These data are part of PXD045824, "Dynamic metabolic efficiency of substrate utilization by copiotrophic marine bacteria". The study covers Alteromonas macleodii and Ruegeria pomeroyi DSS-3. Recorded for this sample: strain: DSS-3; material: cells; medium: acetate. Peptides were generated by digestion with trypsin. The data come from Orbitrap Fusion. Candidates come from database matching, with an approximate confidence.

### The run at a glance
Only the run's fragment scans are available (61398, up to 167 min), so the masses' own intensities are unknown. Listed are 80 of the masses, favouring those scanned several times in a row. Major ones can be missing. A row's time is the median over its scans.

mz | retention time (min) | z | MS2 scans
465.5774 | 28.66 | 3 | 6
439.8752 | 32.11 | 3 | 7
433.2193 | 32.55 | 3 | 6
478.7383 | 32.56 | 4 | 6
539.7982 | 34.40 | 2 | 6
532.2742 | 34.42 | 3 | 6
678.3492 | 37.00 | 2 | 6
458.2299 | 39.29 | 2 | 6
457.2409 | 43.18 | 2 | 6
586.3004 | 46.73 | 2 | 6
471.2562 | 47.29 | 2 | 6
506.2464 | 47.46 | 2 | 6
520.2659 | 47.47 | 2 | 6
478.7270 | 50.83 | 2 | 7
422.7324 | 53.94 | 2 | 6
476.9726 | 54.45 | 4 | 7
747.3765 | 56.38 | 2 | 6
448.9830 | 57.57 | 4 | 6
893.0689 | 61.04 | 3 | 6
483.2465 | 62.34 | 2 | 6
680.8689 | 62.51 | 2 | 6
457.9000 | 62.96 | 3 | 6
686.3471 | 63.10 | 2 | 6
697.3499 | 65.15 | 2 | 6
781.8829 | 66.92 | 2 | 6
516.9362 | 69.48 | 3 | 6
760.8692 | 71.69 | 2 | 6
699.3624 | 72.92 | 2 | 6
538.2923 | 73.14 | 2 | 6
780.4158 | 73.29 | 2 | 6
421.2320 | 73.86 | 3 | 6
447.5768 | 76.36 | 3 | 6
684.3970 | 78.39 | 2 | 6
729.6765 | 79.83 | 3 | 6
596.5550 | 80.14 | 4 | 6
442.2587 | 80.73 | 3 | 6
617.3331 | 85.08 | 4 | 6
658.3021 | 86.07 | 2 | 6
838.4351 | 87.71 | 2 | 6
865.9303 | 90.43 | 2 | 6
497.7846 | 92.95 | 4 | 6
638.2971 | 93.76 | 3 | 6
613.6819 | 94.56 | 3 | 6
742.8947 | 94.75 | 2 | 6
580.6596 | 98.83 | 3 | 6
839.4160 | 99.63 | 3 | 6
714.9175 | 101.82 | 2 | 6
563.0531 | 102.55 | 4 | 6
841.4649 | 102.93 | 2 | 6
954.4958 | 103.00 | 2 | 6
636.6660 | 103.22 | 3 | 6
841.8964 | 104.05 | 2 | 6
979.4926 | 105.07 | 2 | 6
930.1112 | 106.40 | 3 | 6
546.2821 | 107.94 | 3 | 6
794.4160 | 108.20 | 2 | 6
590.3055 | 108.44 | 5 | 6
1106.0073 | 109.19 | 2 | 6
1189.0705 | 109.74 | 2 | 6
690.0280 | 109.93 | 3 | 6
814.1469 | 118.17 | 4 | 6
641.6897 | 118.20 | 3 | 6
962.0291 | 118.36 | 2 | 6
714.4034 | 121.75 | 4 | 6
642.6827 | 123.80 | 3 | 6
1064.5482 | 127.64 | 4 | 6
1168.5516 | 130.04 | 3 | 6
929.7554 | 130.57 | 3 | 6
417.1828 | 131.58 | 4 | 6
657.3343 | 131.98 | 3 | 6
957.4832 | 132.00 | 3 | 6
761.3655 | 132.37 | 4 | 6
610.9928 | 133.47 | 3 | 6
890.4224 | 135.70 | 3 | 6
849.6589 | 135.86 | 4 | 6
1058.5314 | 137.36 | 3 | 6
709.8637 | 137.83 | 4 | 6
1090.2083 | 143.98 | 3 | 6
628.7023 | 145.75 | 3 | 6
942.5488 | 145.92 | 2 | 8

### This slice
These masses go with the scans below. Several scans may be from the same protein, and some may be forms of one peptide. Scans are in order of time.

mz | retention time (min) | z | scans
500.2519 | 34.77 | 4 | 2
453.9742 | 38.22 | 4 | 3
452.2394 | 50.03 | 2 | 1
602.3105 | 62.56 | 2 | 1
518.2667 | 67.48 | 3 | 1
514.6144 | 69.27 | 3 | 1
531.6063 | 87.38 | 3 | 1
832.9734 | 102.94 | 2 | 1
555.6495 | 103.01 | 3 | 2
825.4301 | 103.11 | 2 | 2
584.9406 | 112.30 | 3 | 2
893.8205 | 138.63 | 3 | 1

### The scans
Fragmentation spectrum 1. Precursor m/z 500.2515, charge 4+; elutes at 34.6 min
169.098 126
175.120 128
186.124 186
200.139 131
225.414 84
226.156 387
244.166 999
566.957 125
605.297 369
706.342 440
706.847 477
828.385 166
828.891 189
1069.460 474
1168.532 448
Assigned peaks:
169.098 → b2-NH3+
186.124 → b2+
200.139 → int AK
226.156 → y2-H2O+
244.166 → y2+
706.342 → y13++
706.847 → y13++ isotope
828.385 → b16++
828.891 → b16++ isotope
Candidates: {"GKDSAKPANAGRDEEEVPK": "60%", "other": "40%"}

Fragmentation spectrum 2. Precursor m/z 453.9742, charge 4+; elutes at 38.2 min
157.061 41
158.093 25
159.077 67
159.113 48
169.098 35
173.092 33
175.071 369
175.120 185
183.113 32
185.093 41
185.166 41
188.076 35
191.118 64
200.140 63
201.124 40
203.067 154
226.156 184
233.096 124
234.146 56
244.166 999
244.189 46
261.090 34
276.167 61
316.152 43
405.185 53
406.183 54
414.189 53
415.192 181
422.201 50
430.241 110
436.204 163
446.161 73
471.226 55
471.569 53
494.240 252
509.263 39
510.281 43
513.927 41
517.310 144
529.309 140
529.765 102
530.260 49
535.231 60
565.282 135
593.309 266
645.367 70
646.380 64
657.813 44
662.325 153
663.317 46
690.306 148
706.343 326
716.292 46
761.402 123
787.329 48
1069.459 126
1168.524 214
Assigned peaks:
175.071 → a2+
203.067 → b2+
226.156 → y2-H2O+
244.166 → y2+
414.189 → y7-H2O++
471.226 → y13+++
513.927 → y14+++
529.765 → y9++
565.282 → y10++
657.813 → y12++
706.343 → y13++
761.402 → y14-H2O++
Candidates: {"DSAKPANAGRDEEEVPK": "90%"}

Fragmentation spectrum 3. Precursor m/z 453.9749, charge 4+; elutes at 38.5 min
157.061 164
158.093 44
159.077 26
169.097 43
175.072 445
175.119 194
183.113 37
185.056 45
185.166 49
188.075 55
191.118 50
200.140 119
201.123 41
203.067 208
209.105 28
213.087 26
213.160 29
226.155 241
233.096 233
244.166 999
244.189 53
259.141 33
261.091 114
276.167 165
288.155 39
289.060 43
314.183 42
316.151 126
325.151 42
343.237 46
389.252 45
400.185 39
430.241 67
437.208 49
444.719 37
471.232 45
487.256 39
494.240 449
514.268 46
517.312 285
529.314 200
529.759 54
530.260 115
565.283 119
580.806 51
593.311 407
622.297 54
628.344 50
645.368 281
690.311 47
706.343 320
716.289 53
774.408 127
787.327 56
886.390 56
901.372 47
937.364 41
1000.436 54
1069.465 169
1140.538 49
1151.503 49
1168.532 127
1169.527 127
Same precursor as scan 2 and at about the same time. Recurring here: scan 2's b2+, y2+, y9++, y10++, y13++ and y13+++.
Assigned peaks:
175.072 → a2+
185.056 → b2-H2O+
203.067 → b2+
226.155 → y2-H2O+
244.166 → y2+
343.237 → y3+
471.232 → y13+++
529.759 → y9++
565.283 → y10++
622.297 → y11++
706.343 → y13++
Candidates: {"DSAKPANAGRDEEEVPK": "90%"}

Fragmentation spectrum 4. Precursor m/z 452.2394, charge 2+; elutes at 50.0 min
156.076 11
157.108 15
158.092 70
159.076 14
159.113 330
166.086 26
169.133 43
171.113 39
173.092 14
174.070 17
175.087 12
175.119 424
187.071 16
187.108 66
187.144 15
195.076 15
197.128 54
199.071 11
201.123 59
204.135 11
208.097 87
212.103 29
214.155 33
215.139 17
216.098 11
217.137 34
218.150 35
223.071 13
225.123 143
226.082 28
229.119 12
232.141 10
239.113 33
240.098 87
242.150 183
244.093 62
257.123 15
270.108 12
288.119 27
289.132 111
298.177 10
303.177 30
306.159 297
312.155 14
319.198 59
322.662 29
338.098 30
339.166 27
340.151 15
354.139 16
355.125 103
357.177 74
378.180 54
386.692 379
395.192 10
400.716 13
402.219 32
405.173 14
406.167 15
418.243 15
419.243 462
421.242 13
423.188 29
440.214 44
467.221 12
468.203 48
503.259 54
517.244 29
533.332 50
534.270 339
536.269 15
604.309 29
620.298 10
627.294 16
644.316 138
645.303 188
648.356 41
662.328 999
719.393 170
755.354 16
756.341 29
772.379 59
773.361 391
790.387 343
Assigned peaks:
157.108 → y1-H2O+
158.092 → y1-NH3+
175.119 → y1+
201.123 → int DI-CO
214.155 → a2+
216.098 → int QD-CO
225.123 → b2-NH3+
229.119 → int DI
242.150 → b2+
244.093 → int QD
257.123 → int QQ
289.132 → y2-NH3+
306.159 → y2+
322.662 → y5-H2O++
357.177 → int QDI
386.692 → y6-H2O++
402.219 → y3-NH3+
419.243 → y3+
467.221 → b4-H2O+
517.244 → y4-NH3+
534.270 → y4+
644.316 → y5-H2O+
645.303 → y5-NH3+
662.328 → y5+
772.379 → y6-H2O+
773.361 → y6-NH3+
790.387 → y6+
Candidates: {"IQQDIMR": "99%"}

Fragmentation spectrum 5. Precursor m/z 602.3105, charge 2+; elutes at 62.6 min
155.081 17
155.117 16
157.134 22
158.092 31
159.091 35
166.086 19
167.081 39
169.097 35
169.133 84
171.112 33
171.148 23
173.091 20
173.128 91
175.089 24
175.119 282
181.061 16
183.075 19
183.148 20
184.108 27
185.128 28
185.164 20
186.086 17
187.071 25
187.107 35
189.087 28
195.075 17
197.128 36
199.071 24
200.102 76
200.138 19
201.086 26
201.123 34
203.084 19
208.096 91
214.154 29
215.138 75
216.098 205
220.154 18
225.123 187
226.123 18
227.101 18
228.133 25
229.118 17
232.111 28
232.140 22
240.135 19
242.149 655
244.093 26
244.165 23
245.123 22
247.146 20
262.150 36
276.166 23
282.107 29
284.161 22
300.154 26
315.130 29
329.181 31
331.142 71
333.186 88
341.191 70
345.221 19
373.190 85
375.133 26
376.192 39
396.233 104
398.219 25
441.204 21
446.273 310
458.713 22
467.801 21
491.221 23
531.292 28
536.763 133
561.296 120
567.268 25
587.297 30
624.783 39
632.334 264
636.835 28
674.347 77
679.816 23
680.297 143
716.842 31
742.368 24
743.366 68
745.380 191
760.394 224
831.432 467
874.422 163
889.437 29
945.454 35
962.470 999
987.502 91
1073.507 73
Assigned peaks:
157.134 → int LA-CO
158.092 → y1-NH3+
175.089 → int MA-CO
175.119 → y1+
185.128 → int LA
187.071 → int AD
200.102 → int AQ
201.123 → int DL-CO
203.084 → int MA
214.154 → a2+
225.123 → b2-NH3+
229.118 → int DL
242.149 → b2+
245.123 → y2-NH3+
262.150 → y2+
300.154 → int ADL
315.130 → int QAD
331.142 → int QMA
333.186 → y3+
373.190 → b3+
446.273 → y4+
536.763 → y10-H2O++
561.296 → y5+
632.334 → y6+
743.366 → y7-NH3+
760.394 → y7+
831.432 → y8+
962.470 → y9+
1073.507 → y10-NH3+
Candidates: {"IQMAQADLASR": "99%"}
Probably mixed in: TNLEAAEEVAR, charge 2, m/z 601.80; its peaks: b2+ 216.098, b3+ 329.181, y3+ 345.221, y6+ 674.347, y7+ 745.380, y8+ 874.422, y9+ 987.502

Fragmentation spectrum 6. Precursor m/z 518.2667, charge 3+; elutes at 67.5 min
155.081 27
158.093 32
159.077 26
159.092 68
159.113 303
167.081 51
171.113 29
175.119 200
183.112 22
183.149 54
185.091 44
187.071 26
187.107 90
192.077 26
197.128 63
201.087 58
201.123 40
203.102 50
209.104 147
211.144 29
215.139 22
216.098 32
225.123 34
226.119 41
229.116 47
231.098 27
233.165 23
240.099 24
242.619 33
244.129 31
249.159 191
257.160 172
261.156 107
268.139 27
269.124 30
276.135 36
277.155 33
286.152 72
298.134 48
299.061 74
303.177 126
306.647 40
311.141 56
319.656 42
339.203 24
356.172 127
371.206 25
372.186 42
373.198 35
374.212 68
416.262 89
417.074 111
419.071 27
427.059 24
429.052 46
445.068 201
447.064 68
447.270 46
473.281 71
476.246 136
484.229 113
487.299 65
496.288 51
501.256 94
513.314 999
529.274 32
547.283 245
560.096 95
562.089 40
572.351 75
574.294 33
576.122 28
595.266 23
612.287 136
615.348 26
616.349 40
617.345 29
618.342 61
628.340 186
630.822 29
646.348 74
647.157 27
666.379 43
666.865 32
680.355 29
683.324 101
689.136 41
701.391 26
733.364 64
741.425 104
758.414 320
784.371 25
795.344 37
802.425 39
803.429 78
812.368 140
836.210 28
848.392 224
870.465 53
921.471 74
Assigned peaks:
158.093 → y1-NH3+
175.119 → y1+
209.104 → b2+
242.619 → b4++
257.160 → y4++
286.152 → y2-NH3+
298.134 → b5-NH3++
303.177 → y2+
306.647 → b5++
339.203 → int PIQ
356.172 → b3+
416.262 → y3+
484.229 → b4+
496.288 → y4-NH3+
513.314 → y4+
595.266 → b5-NH3+
612.287 → b5+
628.340 → y5+
683.324 → b6+
741.425 → y6+
784.371 → a7+
795.344 → b7-NH3+
812.368 → b7+
870.465 → y7+
Candidates: {"AHFQQAEIDPIQR": "99%"}
Probably mixed in: SVDDMIAGAR, charge 2, m/z 517.75; its peaks: b2+ 187.107, y4+ 374.212, y5+ 487.299, y6+ 618.342, y7+ 733.364, y8+ 848.392

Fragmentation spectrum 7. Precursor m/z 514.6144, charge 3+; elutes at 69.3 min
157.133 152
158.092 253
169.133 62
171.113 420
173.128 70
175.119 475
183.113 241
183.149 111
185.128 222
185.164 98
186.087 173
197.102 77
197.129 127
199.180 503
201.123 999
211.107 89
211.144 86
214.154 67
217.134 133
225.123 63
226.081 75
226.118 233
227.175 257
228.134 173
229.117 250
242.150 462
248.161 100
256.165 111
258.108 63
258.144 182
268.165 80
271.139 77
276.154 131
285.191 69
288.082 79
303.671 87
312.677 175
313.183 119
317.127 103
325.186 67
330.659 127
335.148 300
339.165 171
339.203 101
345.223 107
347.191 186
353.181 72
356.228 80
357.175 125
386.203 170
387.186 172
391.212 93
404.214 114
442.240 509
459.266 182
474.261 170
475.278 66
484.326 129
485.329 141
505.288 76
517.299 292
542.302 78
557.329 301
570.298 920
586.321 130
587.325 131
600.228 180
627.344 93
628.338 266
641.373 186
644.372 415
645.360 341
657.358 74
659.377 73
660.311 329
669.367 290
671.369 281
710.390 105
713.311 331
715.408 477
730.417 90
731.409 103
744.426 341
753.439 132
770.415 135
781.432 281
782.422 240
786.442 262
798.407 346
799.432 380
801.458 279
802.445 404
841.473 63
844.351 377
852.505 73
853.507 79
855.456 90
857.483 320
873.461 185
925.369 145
Assigned peaks:
197.102 → b2-NH3+
258.144 → y2-H2O+
276.154 → y2+
357.175 → int IDQ
386.203 → y3-H2O+
387.186 → y3-NH3+
404.214 → y3+
442.240 → b4+
517.299 → y4+
542.302 → a5+
570.298 → b5+
627.344 → y5-H2O+
628.338 → y5-NH3+
641.373 → a6+
645.360 → y5+
669.367 → b6+
744.426 → y6+
770.415 → a7+
798.407 → b7+
855.456 → y7-H2O+
873.461 → y7+
Candidates: {"GRIDQVEVQLQEK": "99%"}

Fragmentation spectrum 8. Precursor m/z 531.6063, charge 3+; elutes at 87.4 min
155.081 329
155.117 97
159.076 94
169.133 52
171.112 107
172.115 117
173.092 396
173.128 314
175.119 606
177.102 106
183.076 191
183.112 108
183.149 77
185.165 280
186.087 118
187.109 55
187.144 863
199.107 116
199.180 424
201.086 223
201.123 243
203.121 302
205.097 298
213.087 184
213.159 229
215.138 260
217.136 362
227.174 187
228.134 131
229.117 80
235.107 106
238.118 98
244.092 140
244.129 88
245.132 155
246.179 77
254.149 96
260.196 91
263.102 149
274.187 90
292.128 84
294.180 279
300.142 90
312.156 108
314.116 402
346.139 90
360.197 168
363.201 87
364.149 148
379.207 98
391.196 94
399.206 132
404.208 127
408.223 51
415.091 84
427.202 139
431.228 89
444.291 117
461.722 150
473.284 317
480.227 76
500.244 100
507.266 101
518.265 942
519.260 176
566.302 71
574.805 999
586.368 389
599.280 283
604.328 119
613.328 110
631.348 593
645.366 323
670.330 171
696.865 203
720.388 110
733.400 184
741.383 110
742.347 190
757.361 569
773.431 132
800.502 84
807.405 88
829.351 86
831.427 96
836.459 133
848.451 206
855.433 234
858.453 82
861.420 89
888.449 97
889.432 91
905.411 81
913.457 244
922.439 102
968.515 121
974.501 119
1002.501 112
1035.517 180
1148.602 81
Assigned peaks:
173.092 → a2+
183.076 → b2-H2O+
201.086 → b2+
294.180 → y2+
314.116 → b3-H2O+
391.196 → y3-NH3+
404.208 → y6++
408.223 → y3+
427.202 → b4-H2O+
461.722 → y7++
500.244 → int LDRD
518.265 → y8++
519.260 → y4-NH3+
574.805 → y9++
631.348 → y10++
696.865 → y11++
807.405 → y6+
905.411 → y7-NH3+
922.439 → y7+
1035.517 → y8+
1148.602 → y9+
Candidates: {"EAMLLLDRDQNFK": "99%"}

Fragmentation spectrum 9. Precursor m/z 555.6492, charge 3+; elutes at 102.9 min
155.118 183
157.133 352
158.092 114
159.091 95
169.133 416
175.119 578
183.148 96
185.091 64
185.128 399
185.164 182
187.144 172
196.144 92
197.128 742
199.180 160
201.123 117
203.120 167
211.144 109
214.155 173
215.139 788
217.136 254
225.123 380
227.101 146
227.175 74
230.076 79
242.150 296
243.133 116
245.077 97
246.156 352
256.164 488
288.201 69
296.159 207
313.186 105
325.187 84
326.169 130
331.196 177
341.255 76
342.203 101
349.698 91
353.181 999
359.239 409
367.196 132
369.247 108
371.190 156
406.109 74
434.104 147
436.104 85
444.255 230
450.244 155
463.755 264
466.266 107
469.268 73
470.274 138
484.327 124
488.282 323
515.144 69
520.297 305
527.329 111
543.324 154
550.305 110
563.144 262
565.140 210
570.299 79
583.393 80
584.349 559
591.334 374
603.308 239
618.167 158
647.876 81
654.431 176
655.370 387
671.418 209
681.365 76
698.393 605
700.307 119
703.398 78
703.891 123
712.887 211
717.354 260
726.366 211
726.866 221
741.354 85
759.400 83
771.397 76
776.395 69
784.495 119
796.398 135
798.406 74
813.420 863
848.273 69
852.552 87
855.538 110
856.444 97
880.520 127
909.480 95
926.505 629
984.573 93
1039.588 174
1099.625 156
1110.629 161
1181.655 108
Assigned peaks:
215.139 → a2+
225.123 → b2-H2O+
243.133 → b2+
256.164 → int LAA
313.186 → y3-H2O+
331.196 → y3+
342.203 → int LLD
349.698 → y6++
353.181 → b3-H2O+
369.247 → int LAAL
371.190 → b3+
463.755 → y8++
466.266 → b4-H2O+
470.274 → y4-NH3+
520.297 → y9++
584.349 → y5+
591.334 → y11++
647.876 → y12++
681.365 → y6-NH3+
698.393 → y6+
703.398 → y13-NH3++
796.398 → y7-NH3+
813.420 → y7+
909.480 → y8-NH3+
926.505 → y8+
1039.588 → y9+
1110.629 → y10+
1181.655 → y11+
Candidates: {"ELQLAALLDNPRPSK": "99%"}

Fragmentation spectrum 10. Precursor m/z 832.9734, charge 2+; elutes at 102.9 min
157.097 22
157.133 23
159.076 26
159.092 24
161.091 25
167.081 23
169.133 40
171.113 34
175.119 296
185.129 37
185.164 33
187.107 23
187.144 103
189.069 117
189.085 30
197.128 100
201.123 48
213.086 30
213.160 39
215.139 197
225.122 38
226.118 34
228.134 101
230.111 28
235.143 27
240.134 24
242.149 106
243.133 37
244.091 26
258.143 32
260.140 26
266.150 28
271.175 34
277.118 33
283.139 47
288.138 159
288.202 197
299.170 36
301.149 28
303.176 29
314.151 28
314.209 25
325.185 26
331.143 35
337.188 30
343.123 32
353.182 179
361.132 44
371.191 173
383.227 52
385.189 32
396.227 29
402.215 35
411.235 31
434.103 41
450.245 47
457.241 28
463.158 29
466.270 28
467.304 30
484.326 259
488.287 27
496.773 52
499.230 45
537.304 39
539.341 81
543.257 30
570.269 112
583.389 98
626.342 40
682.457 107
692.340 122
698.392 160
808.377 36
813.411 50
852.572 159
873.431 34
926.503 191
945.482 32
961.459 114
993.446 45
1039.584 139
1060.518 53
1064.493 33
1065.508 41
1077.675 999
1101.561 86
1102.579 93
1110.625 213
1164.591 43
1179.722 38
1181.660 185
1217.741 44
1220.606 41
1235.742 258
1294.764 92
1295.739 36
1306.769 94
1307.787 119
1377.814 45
Same neutral mass as scan 9, at another charge and at about the same time. Shared peaks include that scan's b2+, b3+, y6+, y7+, y8+, y9+, y10+ and y11+.
Assigned peaks:
215.139 → a2+
225.122 → b2-H2O+
243.133 → b2+
353.182 → b3-H2O+
371.191 → b3+
466.270 → b4-H2O+
537.304 → b5-H2O+
698.392 → y6+
813.411 → y7+
926.503 → y8+
1039.584 → y9+
1110.625 → y10+
1181.660 → y11+
Candidates: {"ELQLAALLDNPRPSK": "99%"}

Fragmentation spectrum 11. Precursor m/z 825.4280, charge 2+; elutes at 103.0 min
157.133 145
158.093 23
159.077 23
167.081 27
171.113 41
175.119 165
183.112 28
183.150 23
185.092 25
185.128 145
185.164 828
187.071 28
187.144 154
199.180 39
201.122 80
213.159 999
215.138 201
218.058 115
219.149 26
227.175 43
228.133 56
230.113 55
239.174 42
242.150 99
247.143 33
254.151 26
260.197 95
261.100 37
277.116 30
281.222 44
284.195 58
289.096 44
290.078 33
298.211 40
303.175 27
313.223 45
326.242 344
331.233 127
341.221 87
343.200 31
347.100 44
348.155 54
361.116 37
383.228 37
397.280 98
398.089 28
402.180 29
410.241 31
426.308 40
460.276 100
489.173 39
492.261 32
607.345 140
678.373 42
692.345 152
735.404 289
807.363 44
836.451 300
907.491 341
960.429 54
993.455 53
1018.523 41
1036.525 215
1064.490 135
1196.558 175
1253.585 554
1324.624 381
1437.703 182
Assigned peaks:
157.133 → int LA-CO
159.077 → int TG
185.128 → int LA
185.164 → a2+
199.180 → int IL-CO
213.159 → b2+
218.058 → int GC(cam)
227.175 → int IL
230.113 → int ATG
242.150 → int LAG
260.197 → y2+
277.116 → int FE
289.096 → int AGC(cam)
290.078 → int C(cam)E
298.211 → int ILA
313.223 → y3-H2O+
326.242 → b3+
331.233 → y3+
347.100 → int GC(cam)E
348.155 → int AFE
361.116 → int C(cam)EA
397.280 → b4+
402.180 → int LAGC(cam)
460.276 → y4+
607.345 → y5+
678.373 → y6+
735.404 → y7+
836.451 → y8+
907.491 → y9+
1018.523 → y10-H2O+
1036.525 → y10+
1196.558 → y11+
1253.585 → y12+
1324.624 → y13+
1437.703 → y14+
Candidates: {"VILAGC(cam)EATGAFEALK": "99%"}

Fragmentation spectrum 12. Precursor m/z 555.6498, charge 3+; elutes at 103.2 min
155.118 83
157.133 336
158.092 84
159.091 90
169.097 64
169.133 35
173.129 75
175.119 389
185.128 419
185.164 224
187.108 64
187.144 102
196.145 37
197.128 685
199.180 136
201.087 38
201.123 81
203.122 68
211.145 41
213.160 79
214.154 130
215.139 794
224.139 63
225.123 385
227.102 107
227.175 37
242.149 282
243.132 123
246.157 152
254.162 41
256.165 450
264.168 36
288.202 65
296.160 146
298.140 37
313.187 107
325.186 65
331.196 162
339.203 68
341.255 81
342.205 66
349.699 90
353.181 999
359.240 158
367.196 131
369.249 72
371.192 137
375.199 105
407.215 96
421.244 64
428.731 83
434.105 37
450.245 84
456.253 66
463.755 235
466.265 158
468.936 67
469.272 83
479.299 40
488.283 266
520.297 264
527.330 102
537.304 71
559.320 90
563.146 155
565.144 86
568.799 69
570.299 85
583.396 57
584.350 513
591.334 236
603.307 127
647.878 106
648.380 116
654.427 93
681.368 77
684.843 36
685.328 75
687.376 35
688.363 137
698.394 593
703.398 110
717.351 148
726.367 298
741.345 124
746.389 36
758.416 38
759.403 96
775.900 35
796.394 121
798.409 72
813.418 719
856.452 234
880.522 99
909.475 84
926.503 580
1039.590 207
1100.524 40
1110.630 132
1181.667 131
The same precursor as scan 9 and at about the same time. The peaks in common include scan 9's y8+, y8++, y9+, y9++, y10+, y11+, y11++ and y12++.
Assigned peaks:
157.133 → int LA-CO
185.128 → int LA
199.180 → int LL-CO
214.154 → int LQ-CO
215.139 → a2+
225.123 → b2-H2O+
227.175 → int LL
242.149 → int LQ
243.132 → b2+
254.162 → int PR
256.165 → int LAA
313.187 → y3-H2O+
331.196 → y3+
349.699 → y6++
353.181 → b3-H2O+
369.249 → int LAAL
371.192 → b3+
407.215 → y7++
463.755 → y8++
466.265 → b4-H2O+
520.297 → y9++
537.304 → b5-H2O+
584.350 → y5+
591.334 → y11++
647.878 → y12++
648.380 → y12++ isotope
681.368 → y6-NH3+
698.394 → y6+
703.398 → y13-NH3++
796.394 → y7-NH3+
813.418 → y7+
909.475 → y8-NH3+
926.503 → y8+
1039.590 → y9+
1110.630 → y10+
1181.667 → y11+
Candidates: {"ELQLAALLDNPRPSK": "99%"}

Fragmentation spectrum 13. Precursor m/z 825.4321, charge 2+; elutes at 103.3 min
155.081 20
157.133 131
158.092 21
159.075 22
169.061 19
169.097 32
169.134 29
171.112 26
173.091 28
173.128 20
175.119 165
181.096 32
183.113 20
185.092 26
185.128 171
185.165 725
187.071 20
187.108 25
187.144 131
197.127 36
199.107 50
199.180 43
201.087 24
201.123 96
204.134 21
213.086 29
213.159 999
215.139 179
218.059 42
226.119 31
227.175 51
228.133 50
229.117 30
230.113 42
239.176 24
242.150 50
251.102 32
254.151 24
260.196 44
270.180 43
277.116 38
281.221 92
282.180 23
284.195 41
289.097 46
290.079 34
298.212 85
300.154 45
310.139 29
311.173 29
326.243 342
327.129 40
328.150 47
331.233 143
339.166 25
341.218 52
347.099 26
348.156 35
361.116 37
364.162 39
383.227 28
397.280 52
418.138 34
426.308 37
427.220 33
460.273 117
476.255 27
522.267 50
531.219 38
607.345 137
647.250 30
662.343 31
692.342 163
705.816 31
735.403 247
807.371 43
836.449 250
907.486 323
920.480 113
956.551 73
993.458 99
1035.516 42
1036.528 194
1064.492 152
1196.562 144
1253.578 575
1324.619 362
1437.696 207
The same precursor as scan 11 and at about the same time. Recurring here: scan 11's y7+, y8+, y9+, y10+, y11+, y12+, y13+ and y14+.
Assigned peaks:
155.081 → int AT-H2O
157.133 → int LA-CO
159.075 → int TG
173.091 → int AT
185.128 → int LA
185.165 → a2+
199.180 → int IL-CO
201.087 → int EA
213.159 → b2+
218.059 → int GC(cam)
227.175 → int IL
230.113 → int ATG
242.150 → int LAG
260.196 → y2+
277.116 → int FE
289.097 → int AGC(cam)
290.079 → int C(cam)E
298.212 → int ILA
326.243 → b3+
331.233 → y3+
347.099 → int GC(cam)E
348.156 → int AFE
361.116 → int C(cam)EA
397.280 → b4+
418.138 → int AGC(cam)E
460.273 → y4+
607.345 → y5+
735.403 → y7+
836.449 → y8+
907.486 → y9+
1036.528 → y10+
1196.562 → y11+
1253.578 → y12+
1324.619 → y13+
1437.696 → y14+
Candidates: {"VILAGC(cam)EATGAFEALK": "99%"}

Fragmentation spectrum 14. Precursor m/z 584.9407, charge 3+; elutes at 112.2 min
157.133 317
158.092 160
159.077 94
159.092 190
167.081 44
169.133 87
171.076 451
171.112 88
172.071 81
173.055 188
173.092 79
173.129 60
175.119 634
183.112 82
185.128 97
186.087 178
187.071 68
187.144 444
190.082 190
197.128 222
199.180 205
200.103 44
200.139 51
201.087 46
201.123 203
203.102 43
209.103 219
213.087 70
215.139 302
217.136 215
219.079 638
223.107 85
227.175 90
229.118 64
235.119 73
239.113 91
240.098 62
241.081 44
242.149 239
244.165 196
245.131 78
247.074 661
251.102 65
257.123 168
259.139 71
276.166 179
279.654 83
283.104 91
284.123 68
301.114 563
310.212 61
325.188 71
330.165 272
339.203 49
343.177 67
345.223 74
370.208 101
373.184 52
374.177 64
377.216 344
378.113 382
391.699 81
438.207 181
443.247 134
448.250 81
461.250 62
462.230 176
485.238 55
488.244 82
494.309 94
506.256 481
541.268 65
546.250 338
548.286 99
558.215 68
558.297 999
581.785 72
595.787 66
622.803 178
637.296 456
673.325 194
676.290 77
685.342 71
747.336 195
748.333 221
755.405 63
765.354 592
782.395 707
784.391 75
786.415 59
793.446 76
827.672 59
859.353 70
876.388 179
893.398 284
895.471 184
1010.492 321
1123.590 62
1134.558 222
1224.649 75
Assigned peaks:
158.092 → y1-NH3+
175.119 → y1+
219.079 → a2+
242.149 → int GAL
247.074 → b2+
257.123 → int QGA
259.139 → y2-NH3+
276.166 → y2+
370.208 → int LQQ
374.177 → y6-H2O++
377.216 → y3+
378.113 → b3+
438.207 → y7-H2O++
488.244 → y4-H2O+
506.256 → y4+
622.803 → y11-H2O++
637.296 → y5+
747.336 → y6-H2O+
748.333 → y6-NH3+
765.354 → y6+
876.388 → y7-NH3+
1134.558 → y10+
Candidates: {"DMMLQGALQQMETTR": "99%"}
Probably mixed in: DGQIITIDLPHMIER, charge 3, m/z 584.31; its peaks: b2+ 173.055, b3+ 301.114, y4+ 548.286, y5+ 685.342, y6+ 782.395, y9+ 1123.590

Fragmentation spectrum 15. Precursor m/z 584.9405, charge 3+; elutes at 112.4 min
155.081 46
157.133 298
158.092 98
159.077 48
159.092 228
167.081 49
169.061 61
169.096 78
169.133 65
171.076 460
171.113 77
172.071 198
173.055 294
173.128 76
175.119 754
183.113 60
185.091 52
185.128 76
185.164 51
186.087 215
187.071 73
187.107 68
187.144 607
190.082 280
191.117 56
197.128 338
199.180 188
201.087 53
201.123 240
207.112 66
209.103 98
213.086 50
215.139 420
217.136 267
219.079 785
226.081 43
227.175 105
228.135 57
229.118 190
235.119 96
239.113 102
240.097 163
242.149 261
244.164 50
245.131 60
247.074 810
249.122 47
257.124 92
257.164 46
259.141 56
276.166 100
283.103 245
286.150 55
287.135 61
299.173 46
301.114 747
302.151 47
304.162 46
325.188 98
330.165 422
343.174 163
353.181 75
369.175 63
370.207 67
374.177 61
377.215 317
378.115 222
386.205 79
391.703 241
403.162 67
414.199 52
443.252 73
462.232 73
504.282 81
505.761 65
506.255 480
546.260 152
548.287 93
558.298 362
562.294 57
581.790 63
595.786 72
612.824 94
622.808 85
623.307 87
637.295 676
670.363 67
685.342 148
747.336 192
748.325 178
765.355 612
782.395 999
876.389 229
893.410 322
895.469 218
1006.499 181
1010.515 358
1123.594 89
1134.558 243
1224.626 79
Same precursor as scan 14 and at about the same time. Recurring here: scan 14's b3+, y1+, y2+, y3+, y4+, y5+, y6+ and y10+.
Assigned peaks:
158.092 → y1-NH3+
175.119 → y1+
219.079 → a2+
242.149 → int GAL
247.074 → b2+
257.124 → int QGA
259.141 → y2-NH3+
276.166 → y2+
299.173 → int LQG
370.207 → int LQQ
374.177 → y6-H2O++
377.215 → y3+
378.115 → b3+
506.255 → y4+
622.808 → y11-H2O++
623.307 → y11-H2O++ isotope
637.295 → y5+
747.336 → y6-H2O+
748.325 → y6-NH3+
765.355 → y6+
876.389 → y7-NH3+
893.410 → y7+
1006.499 → y8+
1134.558 → y10+
Candidates: {"DMMLQGALQQMETTR": "99%"}
Probably mixed in: DGQIITIDLPHMIER, charge 3, m/z 584.31; its peaks: b2+ 173.055, b3+ 301.114, y2+ 304.162, b4+ 414.199, y4+ 548.287, y5+ 685.342, y6+ 782.395, y9+ 1123.594

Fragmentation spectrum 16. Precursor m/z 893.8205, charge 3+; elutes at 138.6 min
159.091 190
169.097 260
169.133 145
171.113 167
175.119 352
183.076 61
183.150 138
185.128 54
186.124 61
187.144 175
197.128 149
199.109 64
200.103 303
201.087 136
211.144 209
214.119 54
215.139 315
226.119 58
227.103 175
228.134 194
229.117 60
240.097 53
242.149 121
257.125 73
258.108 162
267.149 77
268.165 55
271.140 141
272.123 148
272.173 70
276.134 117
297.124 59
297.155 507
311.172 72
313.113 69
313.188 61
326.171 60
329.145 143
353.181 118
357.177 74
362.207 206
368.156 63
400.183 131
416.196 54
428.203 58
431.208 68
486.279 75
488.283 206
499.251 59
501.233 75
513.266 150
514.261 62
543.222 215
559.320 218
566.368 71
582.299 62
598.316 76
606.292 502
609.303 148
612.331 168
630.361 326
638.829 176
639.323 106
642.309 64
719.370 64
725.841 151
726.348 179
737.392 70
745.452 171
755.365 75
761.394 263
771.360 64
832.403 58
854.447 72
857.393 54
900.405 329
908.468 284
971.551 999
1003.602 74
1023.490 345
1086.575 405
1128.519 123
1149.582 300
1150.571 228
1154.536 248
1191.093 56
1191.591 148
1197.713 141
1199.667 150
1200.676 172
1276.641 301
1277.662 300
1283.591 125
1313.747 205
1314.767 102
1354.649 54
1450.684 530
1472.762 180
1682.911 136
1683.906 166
Assigned peaks:
175.119 → y1+
183.076 → b2-NH3+
200.103 → b2+
242.149 → int GAL
257.125 → int QGA
326.171 → int LDP
329.145 → b3+
400.183 → b4+
486.279 → y9++
499.251 → int ELQQ
513.266 → b5+
612.331 → b6+
745.452 → y7+
971.551 → y9+
1086.575 → y10+
1199.667 → y11+
1200.676 → y11+ isotope
Candidates: {"AQEALVELQQQGALLDPESVIASLR isolated at M+1": "90%"}

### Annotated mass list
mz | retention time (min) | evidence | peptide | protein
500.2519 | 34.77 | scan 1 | GKDSAKPANAGRDEEEVPK (uncertain) | Capsule biosynthesis protein (A0A850LHR6), if the peptide is right
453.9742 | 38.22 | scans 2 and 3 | DSAKPANAGRDEEEVPK | Capsule biosynthesis protein (A0A850LHR6)
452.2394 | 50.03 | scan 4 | IQQDIMR | Capsule biosynthesis protein (A0A850LHR6)
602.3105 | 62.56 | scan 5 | IQMAQADLASR | Capsule biosynthesis protein (A0A850LHR6)
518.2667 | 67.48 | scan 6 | AHFQQAEIDPIQR | Capsule biosynthesis protein (A0A850LHR6)
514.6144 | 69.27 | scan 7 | GRIDQVEVQLQEK | Capsule biosynthesis protein (A0A850LHR6)
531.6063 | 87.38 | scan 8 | EAMLLLDRDQNFK | Capsule biosynthesis protein (A0A850LHR6)
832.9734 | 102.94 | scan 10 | ELQLAALLDNPRPSK | Capsule biosynthesis protein (A0A850LHR6)
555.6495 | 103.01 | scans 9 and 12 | ELQLAALLDNPRPSK | Capsule biosynthesis protein (A0A850LHR6)
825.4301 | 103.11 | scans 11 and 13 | VILAGC(cam)EATGAFEALK | pstS
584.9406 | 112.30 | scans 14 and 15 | DMMLQGALQQMETTR | Capsule biosynthesis protein (A0A850LHR6)
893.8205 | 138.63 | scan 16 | AQEALVELQQQGALLDPESVIASLR isolated at M+1 | Capsule biosynthesis protein (A0A850LHR6)

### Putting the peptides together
- Scans 2, 3, 4, 5, 6, 7, 8, 9, 10, 12, 14, 15 and 16: 9 peptides of Capsule biosynthesis protein (HW564_11775, A0A850LHR6). These scans cover residues 153-169, 200-206, 286-311, 396-448 and 489-514 of its 572 residues. Scan 1 may belong here too.